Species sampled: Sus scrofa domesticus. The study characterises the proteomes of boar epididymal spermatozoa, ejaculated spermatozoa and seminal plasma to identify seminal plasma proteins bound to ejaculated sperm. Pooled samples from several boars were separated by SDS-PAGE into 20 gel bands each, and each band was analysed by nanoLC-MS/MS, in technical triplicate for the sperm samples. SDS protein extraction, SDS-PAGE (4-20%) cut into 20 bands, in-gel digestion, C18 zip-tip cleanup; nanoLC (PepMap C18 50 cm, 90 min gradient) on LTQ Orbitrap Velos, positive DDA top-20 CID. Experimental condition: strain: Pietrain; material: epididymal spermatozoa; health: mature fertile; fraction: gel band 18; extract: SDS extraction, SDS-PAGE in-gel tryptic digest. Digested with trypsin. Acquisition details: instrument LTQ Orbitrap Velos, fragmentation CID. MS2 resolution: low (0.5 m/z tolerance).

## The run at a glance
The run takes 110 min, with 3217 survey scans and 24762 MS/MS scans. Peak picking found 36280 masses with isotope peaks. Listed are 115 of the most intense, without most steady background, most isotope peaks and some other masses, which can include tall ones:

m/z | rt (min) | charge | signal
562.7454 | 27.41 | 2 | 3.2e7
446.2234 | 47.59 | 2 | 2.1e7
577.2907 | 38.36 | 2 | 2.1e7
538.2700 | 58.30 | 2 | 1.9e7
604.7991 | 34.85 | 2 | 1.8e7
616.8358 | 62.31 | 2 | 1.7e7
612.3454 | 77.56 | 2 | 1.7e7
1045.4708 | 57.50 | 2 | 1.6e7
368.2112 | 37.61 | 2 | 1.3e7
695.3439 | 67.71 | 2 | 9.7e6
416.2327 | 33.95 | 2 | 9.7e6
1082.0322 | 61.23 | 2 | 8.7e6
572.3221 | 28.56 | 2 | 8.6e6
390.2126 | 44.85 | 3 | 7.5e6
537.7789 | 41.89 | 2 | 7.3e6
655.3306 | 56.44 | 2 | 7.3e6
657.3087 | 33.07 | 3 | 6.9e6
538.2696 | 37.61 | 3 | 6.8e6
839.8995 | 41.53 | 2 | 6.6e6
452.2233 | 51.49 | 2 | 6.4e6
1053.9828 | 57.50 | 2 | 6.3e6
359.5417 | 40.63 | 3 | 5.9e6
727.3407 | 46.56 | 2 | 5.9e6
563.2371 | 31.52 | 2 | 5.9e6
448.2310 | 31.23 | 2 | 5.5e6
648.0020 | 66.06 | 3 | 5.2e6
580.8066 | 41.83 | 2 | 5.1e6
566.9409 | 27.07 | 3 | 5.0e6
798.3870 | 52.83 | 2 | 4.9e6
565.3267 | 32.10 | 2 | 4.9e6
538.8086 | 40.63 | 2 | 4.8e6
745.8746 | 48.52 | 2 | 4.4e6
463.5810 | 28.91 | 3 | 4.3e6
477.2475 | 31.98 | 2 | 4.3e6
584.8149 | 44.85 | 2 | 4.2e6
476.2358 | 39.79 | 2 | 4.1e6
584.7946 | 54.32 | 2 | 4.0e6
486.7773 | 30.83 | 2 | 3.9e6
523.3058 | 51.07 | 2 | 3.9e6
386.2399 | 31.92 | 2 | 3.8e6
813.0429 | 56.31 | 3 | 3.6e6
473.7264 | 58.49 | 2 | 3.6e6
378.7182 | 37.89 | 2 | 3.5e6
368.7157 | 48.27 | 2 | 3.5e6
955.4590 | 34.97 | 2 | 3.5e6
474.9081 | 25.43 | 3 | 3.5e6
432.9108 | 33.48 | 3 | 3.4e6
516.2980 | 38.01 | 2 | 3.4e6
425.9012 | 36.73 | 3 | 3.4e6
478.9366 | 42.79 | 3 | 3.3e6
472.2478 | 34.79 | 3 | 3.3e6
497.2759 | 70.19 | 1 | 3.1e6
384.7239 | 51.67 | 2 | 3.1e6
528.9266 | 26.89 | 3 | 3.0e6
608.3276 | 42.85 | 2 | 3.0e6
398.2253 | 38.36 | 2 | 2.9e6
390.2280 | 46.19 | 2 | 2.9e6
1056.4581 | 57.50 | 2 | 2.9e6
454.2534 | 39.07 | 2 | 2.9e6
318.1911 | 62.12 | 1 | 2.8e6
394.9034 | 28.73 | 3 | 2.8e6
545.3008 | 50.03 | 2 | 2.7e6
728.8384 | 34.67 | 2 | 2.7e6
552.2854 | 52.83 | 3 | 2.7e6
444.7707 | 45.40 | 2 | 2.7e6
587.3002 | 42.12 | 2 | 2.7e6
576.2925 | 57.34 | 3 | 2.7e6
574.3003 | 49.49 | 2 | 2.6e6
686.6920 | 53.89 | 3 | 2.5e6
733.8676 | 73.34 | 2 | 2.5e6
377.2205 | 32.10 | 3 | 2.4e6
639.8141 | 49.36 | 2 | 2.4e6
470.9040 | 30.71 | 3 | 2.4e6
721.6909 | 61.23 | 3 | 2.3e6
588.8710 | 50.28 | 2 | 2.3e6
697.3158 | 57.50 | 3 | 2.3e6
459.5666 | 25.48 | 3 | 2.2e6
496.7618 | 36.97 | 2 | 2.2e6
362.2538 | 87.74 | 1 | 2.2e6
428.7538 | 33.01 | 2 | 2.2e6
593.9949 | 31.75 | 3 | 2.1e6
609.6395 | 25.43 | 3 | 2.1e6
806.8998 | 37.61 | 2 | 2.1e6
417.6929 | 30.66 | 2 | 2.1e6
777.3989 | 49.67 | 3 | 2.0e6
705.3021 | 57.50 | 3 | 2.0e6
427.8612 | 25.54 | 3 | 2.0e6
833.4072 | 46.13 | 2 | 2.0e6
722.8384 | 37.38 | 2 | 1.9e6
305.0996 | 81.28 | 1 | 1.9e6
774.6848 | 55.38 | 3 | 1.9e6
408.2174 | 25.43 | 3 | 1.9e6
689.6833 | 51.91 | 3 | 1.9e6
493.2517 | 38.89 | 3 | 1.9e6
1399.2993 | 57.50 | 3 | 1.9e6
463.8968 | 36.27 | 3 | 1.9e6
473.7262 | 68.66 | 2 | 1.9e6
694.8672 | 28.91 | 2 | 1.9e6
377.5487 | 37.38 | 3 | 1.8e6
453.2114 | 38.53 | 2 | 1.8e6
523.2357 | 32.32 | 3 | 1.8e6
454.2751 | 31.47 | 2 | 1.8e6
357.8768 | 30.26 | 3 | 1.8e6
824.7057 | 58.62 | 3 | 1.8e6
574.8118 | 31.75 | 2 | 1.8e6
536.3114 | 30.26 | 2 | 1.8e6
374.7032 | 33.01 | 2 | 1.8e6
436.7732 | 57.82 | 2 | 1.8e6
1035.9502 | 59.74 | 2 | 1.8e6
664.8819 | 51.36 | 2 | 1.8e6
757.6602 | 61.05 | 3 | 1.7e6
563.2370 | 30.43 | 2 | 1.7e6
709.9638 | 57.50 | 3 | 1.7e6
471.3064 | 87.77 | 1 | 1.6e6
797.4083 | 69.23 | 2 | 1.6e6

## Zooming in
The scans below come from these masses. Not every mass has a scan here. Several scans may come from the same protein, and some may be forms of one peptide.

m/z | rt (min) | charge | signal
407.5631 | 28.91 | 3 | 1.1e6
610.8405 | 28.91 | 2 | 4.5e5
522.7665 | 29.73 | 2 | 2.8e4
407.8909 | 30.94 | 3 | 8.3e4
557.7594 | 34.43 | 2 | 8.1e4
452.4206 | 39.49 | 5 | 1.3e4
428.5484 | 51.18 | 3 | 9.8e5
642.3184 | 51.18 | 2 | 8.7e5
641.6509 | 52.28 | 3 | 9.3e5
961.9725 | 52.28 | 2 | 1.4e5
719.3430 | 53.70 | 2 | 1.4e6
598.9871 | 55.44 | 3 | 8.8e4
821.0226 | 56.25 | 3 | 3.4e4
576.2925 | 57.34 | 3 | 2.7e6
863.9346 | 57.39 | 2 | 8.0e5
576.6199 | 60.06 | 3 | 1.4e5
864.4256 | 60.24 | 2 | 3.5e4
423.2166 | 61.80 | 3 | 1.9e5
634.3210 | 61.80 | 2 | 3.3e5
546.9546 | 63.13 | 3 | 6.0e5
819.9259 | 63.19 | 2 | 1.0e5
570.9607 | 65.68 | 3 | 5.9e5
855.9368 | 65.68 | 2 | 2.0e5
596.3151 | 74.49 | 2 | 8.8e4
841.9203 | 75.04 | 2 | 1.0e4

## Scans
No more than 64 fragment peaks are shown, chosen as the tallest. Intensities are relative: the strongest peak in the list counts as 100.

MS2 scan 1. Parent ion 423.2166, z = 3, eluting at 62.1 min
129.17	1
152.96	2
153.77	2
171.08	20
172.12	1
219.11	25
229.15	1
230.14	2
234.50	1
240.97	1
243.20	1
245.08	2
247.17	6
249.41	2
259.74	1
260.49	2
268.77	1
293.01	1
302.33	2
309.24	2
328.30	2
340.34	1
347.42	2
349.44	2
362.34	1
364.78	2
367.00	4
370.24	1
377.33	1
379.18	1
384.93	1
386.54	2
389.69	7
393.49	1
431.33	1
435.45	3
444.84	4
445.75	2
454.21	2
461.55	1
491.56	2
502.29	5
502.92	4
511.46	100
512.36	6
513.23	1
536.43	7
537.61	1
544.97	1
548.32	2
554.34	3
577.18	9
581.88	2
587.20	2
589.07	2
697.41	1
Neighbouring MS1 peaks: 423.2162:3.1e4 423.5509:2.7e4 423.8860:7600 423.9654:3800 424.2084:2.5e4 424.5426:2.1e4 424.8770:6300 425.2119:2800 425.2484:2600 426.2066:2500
Candidate sequences:
* DMDELKTFLR | 99%
Protein: Thioredoxin domain-containing protein 8 (TXNDC8, A0A8D0J108)
Assignments:
a2 219.11
b2 247.17
b6^2+ 367.00
y6^2+ 389.69
y3 435.45
y7-H2O^2+ 444.84
y8^2+ 511.46
y4 536.43
y4 M+1 537.61
y9^2+ 577.18

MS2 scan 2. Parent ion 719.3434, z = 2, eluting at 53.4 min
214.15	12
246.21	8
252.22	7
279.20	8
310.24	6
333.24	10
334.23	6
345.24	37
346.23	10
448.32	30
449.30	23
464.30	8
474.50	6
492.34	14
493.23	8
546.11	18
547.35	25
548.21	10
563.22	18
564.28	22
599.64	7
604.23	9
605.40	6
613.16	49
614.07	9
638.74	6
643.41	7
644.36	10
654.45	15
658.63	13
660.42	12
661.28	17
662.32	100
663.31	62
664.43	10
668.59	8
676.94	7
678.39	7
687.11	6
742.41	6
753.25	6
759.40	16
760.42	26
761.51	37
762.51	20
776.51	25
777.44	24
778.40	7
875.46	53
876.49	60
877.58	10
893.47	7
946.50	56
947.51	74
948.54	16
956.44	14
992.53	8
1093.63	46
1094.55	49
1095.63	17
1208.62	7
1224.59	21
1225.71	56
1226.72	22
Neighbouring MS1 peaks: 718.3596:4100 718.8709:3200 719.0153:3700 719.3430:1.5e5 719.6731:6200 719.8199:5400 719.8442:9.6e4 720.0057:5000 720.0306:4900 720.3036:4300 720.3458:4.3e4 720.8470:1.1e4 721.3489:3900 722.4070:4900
Candidate sequences:
* NVMFANVDVDSAR | 99%
Protein: Thioredoxin domain-containing protein 8 (TXNDC8, A0A8D0J108)
Assignments:
b2 214.15
y2 246.21
y3 333.24
b3 345.24
y4 448.32
a4 464.30
b4 492.34
y5 547.35
y5 M+1 548.21
b5 563.22
y11^2+ 613.16
y6-H2O 644.36
b6-NH3 660.42
y6 662.32
b7-NH3 759.40
y7 761.51
y7 M+1 762.51
b7 776.51
y8 875.46
y9 946.50
y10 1093.63
y11 1224.59

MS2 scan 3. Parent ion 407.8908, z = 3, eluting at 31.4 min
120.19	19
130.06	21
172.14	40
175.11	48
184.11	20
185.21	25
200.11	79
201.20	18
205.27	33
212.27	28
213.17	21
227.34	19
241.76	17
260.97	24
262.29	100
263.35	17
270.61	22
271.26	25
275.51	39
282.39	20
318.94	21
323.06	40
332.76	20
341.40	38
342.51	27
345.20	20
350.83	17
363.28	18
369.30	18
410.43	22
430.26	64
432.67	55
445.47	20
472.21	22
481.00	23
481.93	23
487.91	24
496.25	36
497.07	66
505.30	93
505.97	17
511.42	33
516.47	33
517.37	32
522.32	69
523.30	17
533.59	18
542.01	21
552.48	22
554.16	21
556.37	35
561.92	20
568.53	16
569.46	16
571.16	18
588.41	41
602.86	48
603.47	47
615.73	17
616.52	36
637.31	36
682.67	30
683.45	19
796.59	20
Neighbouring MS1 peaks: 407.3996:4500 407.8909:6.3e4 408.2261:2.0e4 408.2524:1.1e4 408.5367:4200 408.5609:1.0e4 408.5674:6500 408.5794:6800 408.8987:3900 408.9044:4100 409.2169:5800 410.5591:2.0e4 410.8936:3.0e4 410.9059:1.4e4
Candidate sequences:
* QTQKVN[Deamidated]LFSR | 90%
Protein: Thioredoxin domain-containing protein 8 (TXNDC8, A0A8D0J108)
Assignments:
F immonium 120.19
y1 175.11
y3^2+ 205.27
y2 262.29
b6^2+ 350.83
y7^2+ 432.67
b8^2+ 481.00
y8^2+ 497.07
y4 522.32
y4 M+1 523.30
y5 637.31

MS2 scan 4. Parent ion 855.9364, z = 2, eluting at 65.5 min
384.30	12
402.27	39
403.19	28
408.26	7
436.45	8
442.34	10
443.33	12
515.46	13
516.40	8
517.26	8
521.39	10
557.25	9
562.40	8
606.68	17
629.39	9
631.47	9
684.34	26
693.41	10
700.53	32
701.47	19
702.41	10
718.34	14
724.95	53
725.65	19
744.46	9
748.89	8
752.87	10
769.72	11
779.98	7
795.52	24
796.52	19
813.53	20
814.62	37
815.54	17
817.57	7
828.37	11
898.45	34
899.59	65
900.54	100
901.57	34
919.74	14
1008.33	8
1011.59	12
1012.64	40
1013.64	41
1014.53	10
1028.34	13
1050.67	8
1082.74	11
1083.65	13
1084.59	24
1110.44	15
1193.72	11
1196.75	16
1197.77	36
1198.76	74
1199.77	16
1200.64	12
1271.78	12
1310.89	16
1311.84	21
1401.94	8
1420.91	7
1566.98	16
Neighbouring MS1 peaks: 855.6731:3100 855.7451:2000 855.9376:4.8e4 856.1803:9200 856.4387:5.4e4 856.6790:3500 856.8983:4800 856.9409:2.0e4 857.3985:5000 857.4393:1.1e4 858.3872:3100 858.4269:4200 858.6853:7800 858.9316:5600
Candidate sequences:
* TYHINAIPTFQMFK | 90%
Protein: Thioredoxin domain-containing protein 8 (TXNDC8, A0A8D0J108)
Assignments:
b3-H2O 384.30
b3 402.27
y3-NH3 408.26
b4 515.46
b5 629.39
y5 or b6 700.53
b7-H2O 795.52
b7 813.53
y7 898.45
y8 or b9 1011.59
y9 1082.74
y10 1196.75

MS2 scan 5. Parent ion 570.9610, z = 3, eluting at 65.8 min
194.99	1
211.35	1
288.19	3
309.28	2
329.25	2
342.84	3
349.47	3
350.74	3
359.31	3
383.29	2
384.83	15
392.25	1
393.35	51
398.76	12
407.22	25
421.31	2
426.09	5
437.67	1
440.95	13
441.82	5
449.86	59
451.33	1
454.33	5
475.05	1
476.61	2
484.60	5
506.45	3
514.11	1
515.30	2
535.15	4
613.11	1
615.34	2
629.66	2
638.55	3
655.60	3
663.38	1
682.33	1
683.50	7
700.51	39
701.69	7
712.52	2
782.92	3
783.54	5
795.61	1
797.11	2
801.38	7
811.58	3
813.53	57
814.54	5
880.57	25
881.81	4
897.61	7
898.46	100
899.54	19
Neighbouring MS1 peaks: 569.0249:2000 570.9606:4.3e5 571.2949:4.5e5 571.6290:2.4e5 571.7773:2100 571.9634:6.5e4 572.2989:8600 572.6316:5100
Candidate sequences:
* TYHINAIPTFQMFK | 99%
Protein: Thioredoxin domain-containing protein 8 (TXNDC8, A0A8D0J108)
Assignments:
b7^2+ or y3-H2O 407.22
y7-H2O^2+ 440.95
y7^2+ 449.86
y11^2+ 655.60
y5 or b6 700.51
b13^2+ 782.92
y6 801.38
b7 813.53
b7 M+1 814.54
y7-H2O 880.57
y7 898.46
y7 M+1 899.54

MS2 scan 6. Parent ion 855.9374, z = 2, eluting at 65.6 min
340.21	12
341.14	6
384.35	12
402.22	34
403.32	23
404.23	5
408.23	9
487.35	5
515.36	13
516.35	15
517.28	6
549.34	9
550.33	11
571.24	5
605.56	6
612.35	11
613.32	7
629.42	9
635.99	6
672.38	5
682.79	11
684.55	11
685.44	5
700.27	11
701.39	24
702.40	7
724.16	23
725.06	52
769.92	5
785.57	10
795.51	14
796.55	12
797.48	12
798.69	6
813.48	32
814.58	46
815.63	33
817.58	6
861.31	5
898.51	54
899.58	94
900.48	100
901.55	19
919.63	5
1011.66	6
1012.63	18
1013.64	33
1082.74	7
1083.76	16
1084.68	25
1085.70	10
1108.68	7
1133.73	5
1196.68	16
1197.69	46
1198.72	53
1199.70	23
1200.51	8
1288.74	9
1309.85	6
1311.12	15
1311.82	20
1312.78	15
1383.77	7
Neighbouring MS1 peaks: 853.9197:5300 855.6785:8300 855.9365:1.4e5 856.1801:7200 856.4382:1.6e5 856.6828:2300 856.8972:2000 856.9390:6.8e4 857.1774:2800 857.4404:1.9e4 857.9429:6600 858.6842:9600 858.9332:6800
The same precursor as scan 4 and at about the same time. The peaks in common include scan 4's b3, b4, b5, b7, y7, y9 and y10.
Candidate sequences:
* TYHINAIPTFQMFK | 99%
Protein: Thioredoxin domain-containing protein 8 (TXNDC8, A0A8D0J108)
Assignments:
b3-H2O 384.35
b3 402.22
y3-NH3 408.23
a4 487.35
b4 515.36
b5-NH3 612.35
b5 629.42
a6 672.38
y5 or b6 700.27
y12^2+ 724.16
b7-H2O 795.51
b7 813.48
y7 898.51
y9 1082.74
y10 1196.68
y11 1309.85

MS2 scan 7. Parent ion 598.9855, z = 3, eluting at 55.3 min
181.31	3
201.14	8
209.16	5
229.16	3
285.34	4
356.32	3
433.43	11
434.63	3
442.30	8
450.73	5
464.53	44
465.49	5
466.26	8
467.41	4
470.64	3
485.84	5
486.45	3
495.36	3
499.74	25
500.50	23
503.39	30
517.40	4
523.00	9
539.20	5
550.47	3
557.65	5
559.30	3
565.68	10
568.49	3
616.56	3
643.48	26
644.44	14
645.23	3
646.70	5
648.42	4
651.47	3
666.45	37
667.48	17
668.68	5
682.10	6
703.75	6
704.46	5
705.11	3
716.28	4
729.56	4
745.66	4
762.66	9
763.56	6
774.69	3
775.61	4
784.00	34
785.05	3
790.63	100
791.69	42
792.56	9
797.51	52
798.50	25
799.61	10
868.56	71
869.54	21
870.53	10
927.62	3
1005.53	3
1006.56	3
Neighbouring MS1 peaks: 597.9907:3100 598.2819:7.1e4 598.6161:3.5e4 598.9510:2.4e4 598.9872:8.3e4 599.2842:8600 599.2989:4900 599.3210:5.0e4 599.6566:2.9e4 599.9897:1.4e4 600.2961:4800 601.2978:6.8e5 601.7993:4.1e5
Candidate sequences:
* RIYPLFHAMSLQYR | 99%
Protein: Thioredoxin domain-containing protein 8 (TXNDC8, A0A8D0J108)
Assignments:
b3 433.43
b3 M+1 434.63
b7^2+ 464.53
y3 466.26
b8^2+ 499.74
y8^2+ 503.39
b9^2+ 565.68
b5 643.48
b5 M+1 644.44
y5-H2O 648.42
y5 666.45
y5 M+1 667.48
y11^2+ 682.10
b12^2+ 729.56
a6 762.66
b6 790.63
b6 M+1 791.69
y6 797.51
y6 M+1 798.50
y7 868.56
y7 M+1 869.54
b7 927.62
y8 1005.53

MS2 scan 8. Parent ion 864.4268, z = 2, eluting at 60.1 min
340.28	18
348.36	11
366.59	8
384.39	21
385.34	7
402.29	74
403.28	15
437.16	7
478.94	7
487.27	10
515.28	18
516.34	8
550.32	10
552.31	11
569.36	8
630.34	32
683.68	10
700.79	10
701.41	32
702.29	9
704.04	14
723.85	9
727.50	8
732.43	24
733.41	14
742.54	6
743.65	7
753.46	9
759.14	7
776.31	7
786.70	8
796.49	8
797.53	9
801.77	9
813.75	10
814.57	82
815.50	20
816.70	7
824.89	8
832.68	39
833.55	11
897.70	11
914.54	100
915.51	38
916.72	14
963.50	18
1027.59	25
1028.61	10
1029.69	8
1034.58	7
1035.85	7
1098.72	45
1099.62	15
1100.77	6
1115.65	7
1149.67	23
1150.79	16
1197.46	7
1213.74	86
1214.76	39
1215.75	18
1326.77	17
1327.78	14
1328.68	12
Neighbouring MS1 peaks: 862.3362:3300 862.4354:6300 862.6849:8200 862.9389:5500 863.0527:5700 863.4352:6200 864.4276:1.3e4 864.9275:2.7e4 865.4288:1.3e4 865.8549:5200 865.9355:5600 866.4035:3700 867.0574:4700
Compared with scan 6, this peptide measures about 16.98 Da heavier. Recurring here: that scan's b3 and b4. Shifted by that mass, divided by the ion's charge: scan 6's y10 to 1213.74, y11 to 1326.77, y12^2+ to 732.43.
Candidate sequences:
* TYHIN[Deamidated]AIPTFQM[Oxidation]FK | 95%
Protein: Thioredoxin domain-containing protein 8 (TXNDC8, A0A8D0J108)
Assignments:
b3-H2O 384.39
b3-H2O M+1 385.34
b3 402.29
b3 M+1 403.28
a4 487.27
b4 515.28
b4 M+1 516.34
y4-NH3 552.31
y4 569.36
b5 630.34
b6 701.41
b6 M+1 702.29
y12^2+ 732.43
b7-H2O 796.49
b7-NH3 797.53
b7 814.57
b7 M+1 815.50
y7 914.54
y7 M+1 915.51
y8 1027.59
y8 M+1 1028.61
y9 1098.72
y9 M+1 1099.62
y10 1213.74
y10 M+1 1214.76
y11 1326.77
y11 M+1 1327.78

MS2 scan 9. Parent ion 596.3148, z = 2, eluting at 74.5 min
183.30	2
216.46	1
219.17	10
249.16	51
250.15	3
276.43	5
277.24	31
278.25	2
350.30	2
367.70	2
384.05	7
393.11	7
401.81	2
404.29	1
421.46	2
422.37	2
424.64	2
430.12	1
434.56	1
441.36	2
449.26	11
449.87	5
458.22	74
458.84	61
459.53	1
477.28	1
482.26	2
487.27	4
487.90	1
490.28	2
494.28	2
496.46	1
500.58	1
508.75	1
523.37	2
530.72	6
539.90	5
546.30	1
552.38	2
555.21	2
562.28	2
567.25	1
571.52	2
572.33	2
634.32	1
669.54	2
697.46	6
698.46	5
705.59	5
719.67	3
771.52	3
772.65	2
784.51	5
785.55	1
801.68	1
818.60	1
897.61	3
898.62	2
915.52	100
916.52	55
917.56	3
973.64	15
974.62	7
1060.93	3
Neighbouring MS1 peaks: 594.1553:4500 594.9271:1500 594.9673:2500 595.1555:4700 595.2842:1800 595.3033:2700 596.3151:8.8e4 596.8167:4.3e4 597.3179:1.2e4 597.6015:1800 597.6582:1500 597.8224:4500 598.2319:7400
Candidate sequences:
* IYPLFHAMSL | 99%
Protein: Thioredoxin domain-containing protein 8 (TXNDC8, A0A8D0J108)
Assignments:
y2 219.17
a2 249.16
b2 277.24
y3 350.30
y4 421.46
y8-H2O^2+ 449.26
y8^2+ 458.22
y9^2+ 539.90
y6 705.59
b6 771.52
b6 M+1 772.65
y8-H2O 897.61
y8 915.52
y8 M+1 916.52
b8 973.64
b8 M+1 974.62

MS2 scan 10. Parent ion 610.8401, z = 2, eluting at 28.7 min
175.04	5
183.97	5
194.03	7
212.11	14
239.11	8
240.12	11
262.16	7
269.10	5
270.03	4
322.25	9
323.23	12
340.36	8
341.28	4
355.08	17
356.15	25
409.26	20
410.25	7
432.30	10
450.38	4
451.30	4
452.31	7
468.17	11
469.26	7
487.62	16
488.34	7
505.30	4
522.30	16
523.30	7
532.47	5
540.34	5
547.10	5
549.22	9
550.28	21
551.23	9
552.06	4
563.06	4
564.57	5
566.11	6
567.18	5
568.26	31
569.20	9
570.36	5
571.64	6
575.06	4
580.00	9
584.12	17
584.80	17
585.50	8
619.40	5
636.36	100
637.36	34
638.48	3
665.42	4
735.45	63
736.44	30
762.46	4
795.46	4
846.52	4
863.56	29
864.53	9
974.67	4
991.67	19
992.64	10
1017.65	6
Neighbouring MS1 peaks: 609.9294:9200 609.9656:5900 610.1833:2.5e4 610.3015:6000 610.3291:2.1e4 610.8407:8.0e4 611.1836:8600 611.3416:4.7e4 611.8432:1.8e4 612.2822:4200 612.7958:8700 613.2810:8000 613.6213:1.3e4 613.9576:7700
Compared with scan 3, this peptide measures about 0.98 Da lighter. Shared peaks include that scan's y1, y2, y4 and y7^2+.
Candidate sequences:
* QTQKVNLFSR | 99%
Protein: Thioredoxin domain-containing protein 8 (TXNDC8, A0A8D0J108)
Assignments:
y1 175.04
b2-H2O 212.11
y2 262.16
y3 409.26
y3 M+1 410.25
y7^2+ 432.30
b4-H2O 468.17
y4-NH3 505.30
y4 522.30
y4 M+1 523.30
b5-NH3 568.26
b5-NH3 M+1 569.20
b5 585.50
y5-NH3 619.40
y5 636.36
y5 M+1 637.36
y6 735.45
y6 M+1 736.44
b7-NH3 795.46
y7-NH3 846.52
y7 863.56
y7 M+1 864.53
y8-NH3 974.67
y8 991.67
y8 M+1 992.64

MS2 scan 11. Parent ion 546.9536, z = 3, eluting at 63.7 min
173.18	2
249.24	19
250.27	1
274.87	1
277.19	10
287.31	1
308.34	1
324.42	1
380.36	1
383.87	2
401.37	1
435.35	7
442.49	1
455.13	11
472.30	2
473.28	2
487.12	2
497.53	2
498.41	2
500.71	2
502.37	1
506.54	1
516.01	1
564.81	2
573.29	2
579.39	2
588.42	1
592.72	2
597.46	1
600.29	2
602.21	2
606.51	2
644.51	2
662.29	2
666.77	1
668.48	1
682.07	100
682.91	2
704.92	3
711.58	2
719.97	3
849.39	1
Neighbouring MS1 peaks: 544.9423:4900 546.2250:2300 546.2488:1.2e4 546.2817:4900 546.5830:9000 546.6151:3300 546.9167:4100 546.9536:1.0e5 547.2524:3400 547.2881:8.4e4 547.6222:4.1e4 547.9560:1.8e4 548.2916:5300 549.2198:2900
Candidate sequences:
* IYPLFHAMSLQYR | 85%
Protein: Thioredoxin domain-containing protein 8 (TXNDC8, A0A8D0J108)
Assignments:
a2 249.24
b2 277.19
y11^3+ 455.13
y11^2+ 682.07

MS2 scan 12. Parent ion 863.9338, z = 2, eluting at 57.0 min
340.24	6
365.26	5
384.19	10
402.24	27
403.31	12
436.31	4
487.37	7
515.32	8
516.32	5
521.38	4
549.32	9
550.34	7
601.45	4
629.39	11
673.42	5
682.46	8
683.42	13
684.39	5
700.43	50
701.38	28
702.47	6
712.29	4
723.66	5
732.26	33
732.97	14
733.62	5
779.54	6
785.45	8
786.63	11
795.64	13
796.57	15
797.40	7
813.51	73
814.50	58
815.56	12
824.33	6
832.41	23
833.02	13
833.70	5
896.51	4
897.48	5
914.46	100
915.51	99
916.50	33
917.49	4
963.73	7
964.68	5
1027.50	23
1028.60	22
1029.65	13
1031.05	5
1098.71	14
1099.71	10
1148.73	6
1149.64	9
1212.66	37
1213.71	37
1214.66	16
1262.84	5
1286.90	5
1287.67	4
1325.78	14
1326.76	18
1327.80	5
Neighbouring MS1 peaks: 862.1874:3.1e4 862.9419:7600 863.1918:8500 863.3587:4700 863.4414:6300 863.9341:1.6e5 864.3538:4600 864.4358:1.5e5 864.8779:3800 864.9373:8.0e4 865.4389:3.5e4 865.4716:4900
Against scan 8, this peptide measures about 0.99 Da lighter. The peaks in common include scan 8's b3, b4, y7, y8, y9 and y12^2+.
Candidate sequences:
* TYHINAIPTFQM[Oxidation]FK | 99%
Protein: Thioredoxin domain-containing protein 8 (TXNDC8, A0A8D0J108)
Assignments:
b3-H2O 384.19
b3 402.24
a4 487.37
b4 515.32
a5 601.45
b5 629.39
b6-H2O 682.46
b6-NH3 683.42
b6-NH3 M+1 684.39
b6 700.43
b6 M+1 701.38
y12^2+ 732.26
a7 785.45
b7 813.51
y7-H2O 896.51
y7-NH3 897.48
y7 914.46
y8 1027.50
y9 1098.71
y9 M+1 1099.71
y10 1212.66
y11 1325.78

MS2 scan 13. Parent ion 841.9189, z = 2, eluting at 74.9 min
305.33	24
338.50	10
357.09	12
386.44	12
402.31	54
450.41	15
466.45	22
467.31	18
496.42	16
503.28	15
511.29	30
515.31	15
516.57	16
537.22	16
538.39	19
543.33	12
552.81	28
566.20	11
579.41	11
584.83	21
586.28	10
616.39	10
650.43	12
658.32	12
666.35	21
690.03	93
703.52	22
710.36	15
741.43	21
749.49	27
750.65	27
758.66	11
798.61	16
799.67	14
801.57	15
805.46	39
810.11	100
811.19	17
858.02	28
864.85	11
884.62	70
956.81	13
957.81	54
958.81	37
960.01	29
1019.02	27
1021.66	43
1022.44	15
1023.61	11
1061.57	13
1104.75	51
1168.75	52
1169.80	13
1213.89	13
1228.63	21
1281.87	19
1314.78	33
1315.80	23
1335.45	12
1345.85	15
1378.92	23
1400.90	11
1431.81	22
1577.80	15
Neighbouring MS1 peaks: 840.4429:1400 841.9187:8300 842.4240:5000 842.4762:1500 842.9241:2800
Candidate sequences:
* [Formyl]-IYPLFHAM[Oxidation]SLQYR | 90%
Protein: Thioredoxin domain-containing protein 8 (TXNDC8, A0A8D0J108)
Assignments:
b2 305.33
y2 338.50
b3 402.31
y3 466.45
b4 515.31
y4 579.41
y11^2+ 690.03
y7 884.62
y8 1021.66
b9 1104.75
y9 1168.75
y9 M+1 1169.80
y10 1281.87
b11 1345.85
y11 1378.92

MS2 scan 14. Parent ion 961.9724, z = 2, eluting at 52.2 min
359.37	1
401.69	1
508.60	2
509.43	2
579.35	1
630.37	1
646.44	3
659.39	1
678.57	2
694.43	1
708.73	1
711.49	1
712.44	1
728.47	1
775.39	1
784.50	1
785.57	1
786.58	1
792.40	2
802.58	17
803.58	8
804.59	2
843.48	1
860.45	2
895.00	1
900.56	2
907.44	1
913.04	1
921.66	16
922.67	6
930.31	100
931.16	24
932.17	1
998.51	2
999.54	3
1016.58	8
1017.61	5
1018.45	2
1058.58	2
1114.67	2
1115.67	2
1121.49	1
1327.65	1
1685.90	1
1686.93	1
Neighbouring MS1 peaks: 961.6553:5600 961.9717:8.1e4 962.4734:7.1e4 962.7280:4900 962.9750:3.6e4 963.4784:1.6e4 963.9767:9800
Candidate sequences:
* NVM[Oxidation]FANVDVDSARELAR | 90%
Protein: Thioredoxin domain-containing protein 8 (TXNDC8, A0A8D0J108)
Assignments:
y7 802.58
y7 M+1 803.58
y9-H2O 998.51
y9-NH3 999.54
y9 1016.58
y9 M+1 1017.61
y10-NH3 1114.67
y10-NH3 M+1 1115.67

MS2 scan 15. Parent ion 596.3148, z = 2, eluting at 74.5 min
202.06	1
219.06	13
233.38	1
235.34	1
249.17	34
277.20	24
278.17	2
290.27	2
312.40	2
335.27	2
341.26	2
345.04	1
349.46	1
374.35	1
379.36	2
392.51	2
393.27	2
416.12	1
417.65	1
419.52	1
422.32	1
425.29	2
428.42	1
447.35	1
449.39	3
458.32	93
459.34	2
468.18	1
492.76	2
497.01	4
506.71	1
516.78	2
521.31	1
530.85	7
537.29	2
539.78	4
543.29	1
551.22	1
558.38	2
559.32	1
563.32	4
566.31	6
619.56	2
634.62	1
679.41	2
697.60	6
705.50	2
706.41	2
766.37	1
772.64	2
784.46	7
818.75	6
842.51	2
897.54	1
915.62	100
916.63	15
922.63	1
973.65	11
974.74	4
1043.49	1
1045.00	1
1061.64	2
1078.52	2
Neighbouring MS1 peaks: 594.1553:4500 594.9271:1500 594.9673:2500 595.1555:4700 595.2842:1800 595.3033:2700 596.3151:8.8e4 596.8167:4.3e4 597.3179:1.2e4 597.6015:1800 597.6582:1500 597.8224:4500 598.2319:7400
Same precursor as scan 9 and at about the same time. Recurring here: scan 9's b2, b8, y2, y8, y8^2+ and y9^2+.
Candidate sequences:
* IYPLFHAMSL | 99%
Protein: Thioredoxin domain-containing protein 8 (TXNDC8, A0A8D0J108)
Assignments:
y2 219.06
a2 249.17
b2 277.20
y8-H2O^2+ 449.39
y8^2+ 458.32
y9^2+ 539.78
y7 818.75
y8 915.62
y8 M+1 916.63
b8 973.65
b8 M+1 974.74
y9 1078.52

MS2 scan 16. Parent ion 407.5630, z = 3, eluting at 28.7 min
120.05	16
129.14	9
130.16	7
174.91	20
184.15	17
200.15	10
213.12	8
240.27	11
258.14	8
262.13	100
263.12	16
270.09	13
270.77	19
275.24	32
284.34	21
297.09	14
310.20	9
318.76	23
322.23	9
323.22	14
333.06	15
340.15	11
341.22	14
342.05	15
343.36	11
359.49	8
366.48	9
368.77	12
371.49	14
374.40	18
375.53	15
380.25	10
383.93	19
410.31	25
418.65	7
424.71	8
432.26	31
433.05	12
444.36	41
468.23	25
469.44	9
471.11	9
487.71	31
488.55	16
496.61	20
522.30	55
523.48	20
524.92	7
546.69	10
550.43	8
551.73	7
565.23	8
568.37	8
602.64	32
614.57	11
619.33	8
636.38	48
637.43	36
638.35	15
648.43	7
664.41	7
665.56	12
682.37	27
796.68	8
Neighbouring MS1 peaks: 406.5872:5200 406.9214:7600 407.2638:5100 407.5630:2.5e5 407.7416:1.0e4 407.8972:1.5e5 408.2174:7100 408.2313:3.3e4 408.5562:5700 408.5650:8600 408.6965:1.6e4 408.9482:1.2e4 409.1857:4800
Same neutral mass as scan 10, in a different charge state and at about the same time. Recurring here: that scan's y1, y2, y4, y5 and y7^2+.
Candidate sequences:
* QTQKVNLFSR | 99%
Protein: Thioredoxin domain-containing protein 8 (TXNDC8, A0A8D0J108)
Assignments:
F immonium 120.05
y1 174.91
b2-NH3 213.12
y2 262.13
y5^2+ 318.76
b3-H2O 340.15
b3-NH3 or b6-H2O^2+ 341.22
y7^2+ 432.26
b4-H2O 468.23
y8^2+ 496.61
y4 522.30
y4 M+1 523.48
b5-NH3 568.37
y5 636.38

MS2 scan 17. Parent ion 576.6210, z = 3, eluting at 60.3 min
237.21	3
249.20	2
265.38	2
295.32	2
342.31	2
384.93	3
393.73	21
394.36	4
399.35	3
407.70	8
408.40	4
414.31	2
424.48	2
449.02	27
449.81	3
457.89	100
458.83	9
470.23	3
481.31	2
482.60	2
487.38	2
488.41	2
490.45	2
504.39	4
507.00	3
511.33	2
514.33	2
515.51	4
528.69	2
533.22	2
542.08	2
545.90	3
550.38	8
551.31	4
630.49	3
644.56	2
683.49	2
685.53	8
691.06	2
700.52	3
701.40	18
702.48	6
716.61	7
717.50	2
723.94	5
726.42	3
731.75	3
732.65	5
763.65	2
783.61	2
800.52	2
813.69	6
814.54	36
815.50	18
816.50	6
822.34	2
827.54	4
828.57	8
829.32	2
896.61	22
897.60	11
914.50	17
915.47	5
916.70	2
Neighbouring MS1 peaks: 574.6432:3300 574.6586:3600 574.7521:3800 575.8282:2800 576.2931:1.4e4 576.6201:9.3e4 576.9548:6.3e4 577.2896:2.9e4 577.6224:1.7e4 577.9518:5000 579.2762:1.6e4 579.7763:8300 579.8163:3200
The same neutral mass as scan 8, in a different charge state and at about the same time. The peaks in common include scan 8's b4, b5, b6, y7 and y12^2+.
Candidate sequences:
* TYHIN[Deamidated]AIPTFQM[Oxidation]FK | 95%
Protein: Thioredoxin domain-containing protein 8 (TXNDC8, A0A8D0J108)
Assignments:
a2 237.21
b7^2+ 407.70
y7-H2O^2+ 449.02
y7^2+ 457.89
b9^2+ 507.00
y8^2+ 514.33
b4 515.51
b5 630.49
b11^2+ 644.56
b6 701.40
b6 M+1 702.48
y12^2+ 732.65
y7-H2O 896.61
y7-H2O M+1 897.60
y7 914.50
y7 M+1 915.47

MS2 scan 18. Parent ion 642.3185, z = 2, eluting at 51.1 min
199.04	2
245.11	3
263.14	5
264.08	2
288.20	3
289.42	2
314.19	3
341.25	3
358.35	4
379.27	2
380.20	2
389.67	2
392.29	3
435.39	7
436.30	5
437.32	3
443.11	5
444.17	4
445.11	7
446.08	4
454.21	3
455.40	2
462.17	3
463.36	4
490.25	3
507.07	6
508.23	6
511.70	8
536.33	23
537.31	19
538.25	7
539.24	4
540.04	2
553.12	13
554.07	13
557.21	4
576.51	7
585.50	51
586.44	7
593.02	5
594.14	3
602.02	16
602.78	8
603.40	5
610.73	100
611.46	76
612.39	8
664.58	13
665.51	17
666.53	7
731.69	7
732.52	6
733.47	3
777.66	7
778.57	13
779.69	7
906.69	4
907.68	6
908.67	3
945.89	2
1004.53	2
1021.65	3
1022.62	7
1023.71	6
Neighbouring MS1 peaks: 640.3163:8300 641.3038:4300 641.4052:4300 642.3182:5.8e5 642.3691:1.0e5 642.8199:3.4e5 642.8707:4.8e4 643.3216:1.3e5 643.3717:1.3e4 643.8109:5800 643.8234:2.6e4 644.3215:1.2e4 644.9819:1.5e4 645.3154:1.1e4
Relative to scan 1, this peptide measures about 15.99 Da heavier. Recurring here: that scan's y3, y4 and y8^2+. Shifted by that mass: scan 1's b2 to 263.14.
Candidate sequences:
* DM[Oxidation]DELKTFLR | 99%
Protein: Thioredoxin domain-containing protein 8 (TXNDC8, A0A8D0J108)
Assignments:
b2-H2O 245.11
b2 263.14
y2 288.20
y3 435.39
y8^2+ 511.70
y4 536.33
y5 664.58
y6 777.66
y7 906.69
y8 1021.65

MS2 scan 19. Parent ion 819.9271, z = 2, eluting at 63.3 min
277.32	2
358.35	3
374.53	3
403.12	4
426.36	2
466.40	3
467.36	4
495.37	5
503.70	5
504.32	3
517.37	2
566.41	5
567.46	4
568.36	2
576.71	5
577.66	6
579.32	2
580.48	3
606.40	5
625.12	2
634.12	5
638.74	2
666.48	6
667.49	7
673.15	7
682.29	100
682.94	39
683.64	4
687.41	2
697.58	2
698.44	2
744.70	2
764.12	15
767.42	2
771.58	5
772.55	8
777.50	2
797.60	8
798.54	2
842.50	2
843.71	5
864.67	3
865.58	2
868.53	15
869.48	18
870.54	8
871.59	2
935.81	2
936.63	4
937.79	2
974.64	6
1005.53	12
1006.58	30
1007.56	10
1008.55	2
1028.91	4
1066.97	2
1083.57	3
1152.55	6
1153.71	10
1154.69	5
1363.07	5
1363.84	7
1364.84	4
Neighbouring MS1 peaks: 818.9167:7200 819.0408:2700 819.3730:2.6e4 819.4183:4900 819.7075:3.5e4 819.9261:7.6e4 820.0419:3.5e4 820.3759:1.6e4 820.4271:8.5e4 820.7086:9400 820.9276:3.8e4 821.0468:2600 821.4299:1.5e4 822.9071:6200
Against scan 7, this peptide measures about 156.10 Da lighter. Recurring here: that scan's y3, y5, y6, y7, y8 and y11^2+. Moved by the same mass: that scan's b3 to 277.32 (b2 here), b7 to 771.58 (b6 here).
Candidate sequences:
* IYPLFHAMSLQYR | 99%
Protein: Thioredoxin domain-containing protein 8 (TXNDC8, A0A8D0J108)
Assignments:
b2 277.32
y3 466.40
y4 579.32
a5 606.40
y5 666.48
y11^2+ 682.29
b6 771.58
y6 797.60
y6 M+1 798.54
b7 842.50
y7 868.53
y8 1005.53
y9 1152.55

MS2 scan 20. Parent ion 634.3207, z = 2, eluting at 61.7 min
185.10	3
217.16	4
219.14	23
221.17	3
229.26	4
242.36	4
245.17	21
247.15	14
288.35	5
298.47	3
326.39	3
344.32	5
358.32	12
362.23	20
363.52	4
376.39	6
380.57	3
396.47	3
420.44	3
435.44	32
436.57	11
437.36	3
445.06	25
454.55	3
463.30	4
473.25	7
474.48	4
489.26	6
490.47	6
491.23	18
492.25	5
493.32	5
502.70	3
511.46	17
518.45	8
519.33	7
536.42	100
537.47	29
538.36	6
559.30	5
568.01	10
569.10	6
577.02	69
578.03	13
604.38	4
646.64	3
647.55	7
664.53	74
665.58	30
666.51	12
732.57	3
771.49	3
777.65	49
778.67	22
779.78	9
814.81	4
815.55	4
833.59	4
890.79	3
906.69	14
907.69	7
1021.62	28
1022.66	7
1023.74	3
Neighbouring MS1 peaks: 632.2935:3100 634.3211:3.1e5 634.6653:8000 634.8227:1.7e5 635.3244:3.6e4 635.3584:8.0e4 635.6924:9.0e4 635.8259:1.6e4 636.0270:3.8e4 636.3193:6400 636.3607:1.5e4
Same neutral mass as scan 1, at another charge and at about the same time. Shared peaks include that scan's b2, y3, y4, y8^2+ and y9^2+.
Candidate sequences:
* DMDELKTFLR | 99%
Protein: Thioredoxin domain-containing protein 8 (TXNDC8, A0A8D0J108)
Assignments:
a2 219.14
b2-H2O 229.26
b2 247.15
y2 288.35
b3-H2O 344.32
b3 362.23
y3 435.44
y3 M+1 436.57
y7-H2O^2+ 445.06
a4 463.30
b4-H2O 473.25
b4 491.23
b4 M+1 492.25
y8^2+ 511.46
y4-H2O 518.45
y4 536.42
y4 M+1 537.47
y9-H2O^2+ 568.01
y9^2+ 577.02
b5 604.38
y5-NH3 647.55
y5 664.53
y5 M+1 665.58
b6 732.57
y6 777.65
y6 M+1 778.67
b7-H2O 815.55
b7 833.59
y7 906.69
y7 M+1 907.69
y8 1021.62
y8 M+1 1022.66

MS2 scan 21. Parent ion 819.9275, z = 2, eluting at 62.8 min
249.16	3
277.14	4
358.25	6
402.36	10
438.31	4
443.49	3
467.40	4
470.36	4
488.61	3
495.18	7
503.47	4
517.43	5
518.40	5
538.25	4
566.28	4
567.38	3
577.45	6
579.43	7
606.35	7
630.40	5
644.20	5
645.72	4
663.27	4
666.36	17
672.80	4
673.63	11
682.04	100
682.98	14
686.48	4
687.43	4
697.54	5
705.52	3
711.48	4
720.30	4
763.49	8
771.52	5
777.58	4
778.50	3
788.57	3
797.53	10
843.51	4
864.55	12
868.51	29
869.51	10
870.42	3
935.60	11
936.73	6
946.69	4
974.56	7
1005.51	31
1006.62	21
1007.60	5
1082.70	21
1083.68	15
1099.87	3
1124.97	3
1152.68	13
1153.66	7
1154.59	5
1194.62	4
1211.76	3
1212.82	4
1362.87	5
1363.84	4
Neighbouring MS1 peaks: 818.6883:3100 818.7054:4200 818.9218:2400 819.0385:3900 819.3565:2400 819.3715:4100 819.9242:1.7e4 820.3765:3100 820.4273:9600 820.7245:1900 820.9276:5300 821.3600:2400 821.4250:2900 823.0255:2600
Same precursor as scan 19. Shared peaks include that scan's b6, y4, y5, y6, y7, y8, y9 and y11^2+.
Candidate sequences:
* IYPLFHAMSLQYR | 99%
Protein: Thioredoxin domain-containing protein 8 (TXNDC8, A0A8D0J108)
Assignments:
a2 249.16
b2 277.14
y8^2+ 503.47
y4 579.43
a5 606.35
y5 666.36
y11^2+ 682.04
y12^2+ 763.49
b6 771.52
y6 797.53
y7 868.51
y7 M+1 869.51
y8 1005.51
y8 M+1 1006.62
y9 1152.68
y9 M+1 1153.66
y11 1362.87
y11 M+1 1363.84

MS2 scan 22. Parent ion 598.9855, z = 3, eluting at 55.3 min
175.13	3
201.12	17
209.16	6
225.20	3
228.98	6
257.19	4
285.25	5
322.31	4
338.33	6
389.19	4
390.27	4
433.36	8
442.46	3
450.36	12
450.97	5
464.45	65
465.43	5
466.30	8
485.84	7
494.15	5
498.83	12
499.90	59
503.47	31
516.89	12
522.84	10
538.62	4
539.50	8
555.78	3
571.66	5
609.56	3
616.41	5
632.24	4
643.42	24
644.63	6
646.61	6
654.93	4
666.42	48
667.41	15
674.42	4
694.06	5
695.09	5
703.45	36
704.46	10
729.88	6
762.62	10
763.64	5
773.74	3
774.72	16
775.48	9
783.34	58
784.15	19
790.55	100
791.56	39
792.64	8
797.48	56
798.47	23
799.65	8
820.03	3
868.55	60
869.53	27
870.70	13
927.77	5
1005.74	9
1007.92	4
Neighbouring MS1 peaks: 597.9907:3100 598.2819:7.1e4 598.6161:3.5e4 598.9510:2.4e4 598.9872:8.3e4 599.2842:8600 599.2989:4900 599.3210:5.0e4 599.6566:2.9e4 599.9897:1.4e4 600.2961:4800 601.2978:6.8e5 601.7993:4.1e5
The same precursor as scan 7 and at about the same time. Recurring here: that scan's b6, b7^2+, b8^2+, y3, y5, y6, y7 and y8^2+.
Candidate sequences:
* RIYPLFHAMSLQYR | 99%
Protein: Thioredoxin domain-containing protein 8 (TXNDC8, A0A8D0J108)
Assignments:
y1 175.13
b5^2+ 322.31
y2 338.33
b3 433.36
b7^2+ 464.45
y3 466.30
b8^2+ 499.90
y8^2+ 503.47
b5 643.42
y5 666.42
y5 M+1 667.41
a6 762.62
b6 790.55
b6 M+1 791.56
y6 797.48
y6 M+1 798.47
y13^2+ 820.03
y7 868.55
y7 M+1 869.53

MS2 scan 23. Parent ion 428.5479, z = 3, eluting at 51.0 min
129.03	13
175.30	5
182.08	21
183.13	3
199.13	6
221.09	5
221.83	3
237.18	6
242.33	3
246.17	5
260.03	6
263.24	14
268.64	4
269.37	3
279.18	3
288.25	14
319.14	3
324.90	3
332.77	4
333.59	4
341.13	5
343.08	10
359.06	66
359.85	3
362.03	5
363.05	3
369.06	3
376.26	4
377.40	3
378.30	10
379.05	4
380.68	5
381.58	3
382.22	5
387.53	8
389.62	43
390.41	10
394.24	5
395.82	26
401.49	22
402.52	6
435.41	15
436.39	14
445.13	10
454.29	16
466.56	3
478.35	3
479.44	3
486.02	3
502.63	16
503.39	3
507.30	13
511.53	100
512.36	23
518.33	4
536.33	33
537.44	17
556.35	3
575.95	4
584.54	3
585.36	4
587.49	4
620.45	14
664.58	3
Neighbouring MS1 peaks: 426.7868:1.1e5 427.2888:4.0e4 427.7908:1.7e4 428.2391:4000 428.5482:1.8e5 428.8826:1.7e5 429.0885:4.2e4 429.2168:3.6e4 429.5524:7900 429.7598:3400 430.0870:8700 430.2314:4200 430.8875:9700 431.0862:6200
The same neutral mass as scan 18, in a different charge state and at about the same time. Recurring here: that scan's b2, y2, y3, y4, y5 and y8^2+.
Candidate sequences:
* DM[Oxidation]DELKTFLR | 99%
Protein: Thioredoxin domain-containing protein 8 (TXNDC8, A0A8D0J108)
Assignments:
y1 175.30
b2 263.24
y2 288.25
b3 378.30
y6^2+ 389.62
y3 435.41
y7-H2O^2+ 445.13
y8-H2O^2+ 502.63
b4 507.30
y8^2+ 511.53
y4 536.33
b5 620.45
y5 664.58

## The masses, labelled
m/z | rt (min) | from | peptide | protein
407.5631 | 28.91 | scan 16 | QTQKVNLFSR | TXNDC8
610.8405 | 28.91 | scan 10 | QTQKVNLFSR | TXNDC8
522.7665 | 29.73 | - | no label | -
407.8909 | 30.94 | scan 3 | QTQKVN[Deamidated]LFSR | TXNDC8
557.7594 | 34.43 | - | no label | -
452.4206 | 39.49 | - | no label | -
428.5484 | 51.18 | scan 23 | DM[Oxidation]DELKTFLR | TXNDC8
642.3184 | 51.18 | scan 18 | DM[Oxidation]DELKTFLR | TXNDC8
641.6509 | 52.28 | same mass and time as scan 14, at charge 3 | NVM[Oxidation]FANVDVDSARELAR | TXNDC8
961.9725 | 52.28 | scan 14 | NVM[Oxidation]FANVDVDSARELAR | TXNDC8
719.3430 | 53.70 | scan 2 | NVMFANVDVDSAR | TXNDC8
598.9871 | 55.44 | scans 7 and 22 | RIYPLFHAMSLQYR | TXNDC8
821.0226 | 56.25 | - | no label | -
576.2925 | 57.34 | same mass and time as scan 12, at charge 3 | TYHINAIPTFQM[Oxidation]FK | TXNDC8
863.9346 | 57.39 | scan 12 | TYHINAIPTFQM[Oxidation]FK | TXNDC8
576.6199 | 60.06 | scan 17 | TYHIN[Deamidated]AIPTFQM[Oxidation]FK | TXNDC8
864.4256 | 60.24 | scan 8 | TYHIN[Deamidated]AIPTFQM[Oxidation]FK | TXNDC8
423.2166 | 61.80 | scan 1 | DMDELKTFLR | TXNDC8
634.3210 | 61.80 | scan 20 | DMDELKTFLR | TXNDC8
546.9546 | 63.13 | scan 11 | IYPLFHAMSLQYR | TXNDC8
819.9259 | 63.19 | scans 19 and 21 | IYPLFHAMSLQYR | TXNDC8
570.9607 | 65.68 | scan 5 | TYHINAIPTFQMFK | TXNDC8
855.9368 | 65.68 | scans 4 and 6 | TYHINAIPTFQMFK | TXNDC8
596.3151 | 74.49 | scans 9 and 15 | IYPLFHAMSL | TXNDC8
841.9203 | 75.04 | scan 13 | [Formyl]-IYPLFHAM[Oxidation]SLQYR | TXNDC8

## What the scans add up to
- Scans 1, 2, 3, 4, 5, 6, 7, 8, 9, 10, 11, 12, 13, 14, 15, 16, 17, 18, 19, 20, 21, 22 and 23: 8 peptides of Thioredoxin domain-containing protein 8 (TXNDC8, A0A8D0J108). These scans cover residues 7-16 and 37-91 of its 127 residues.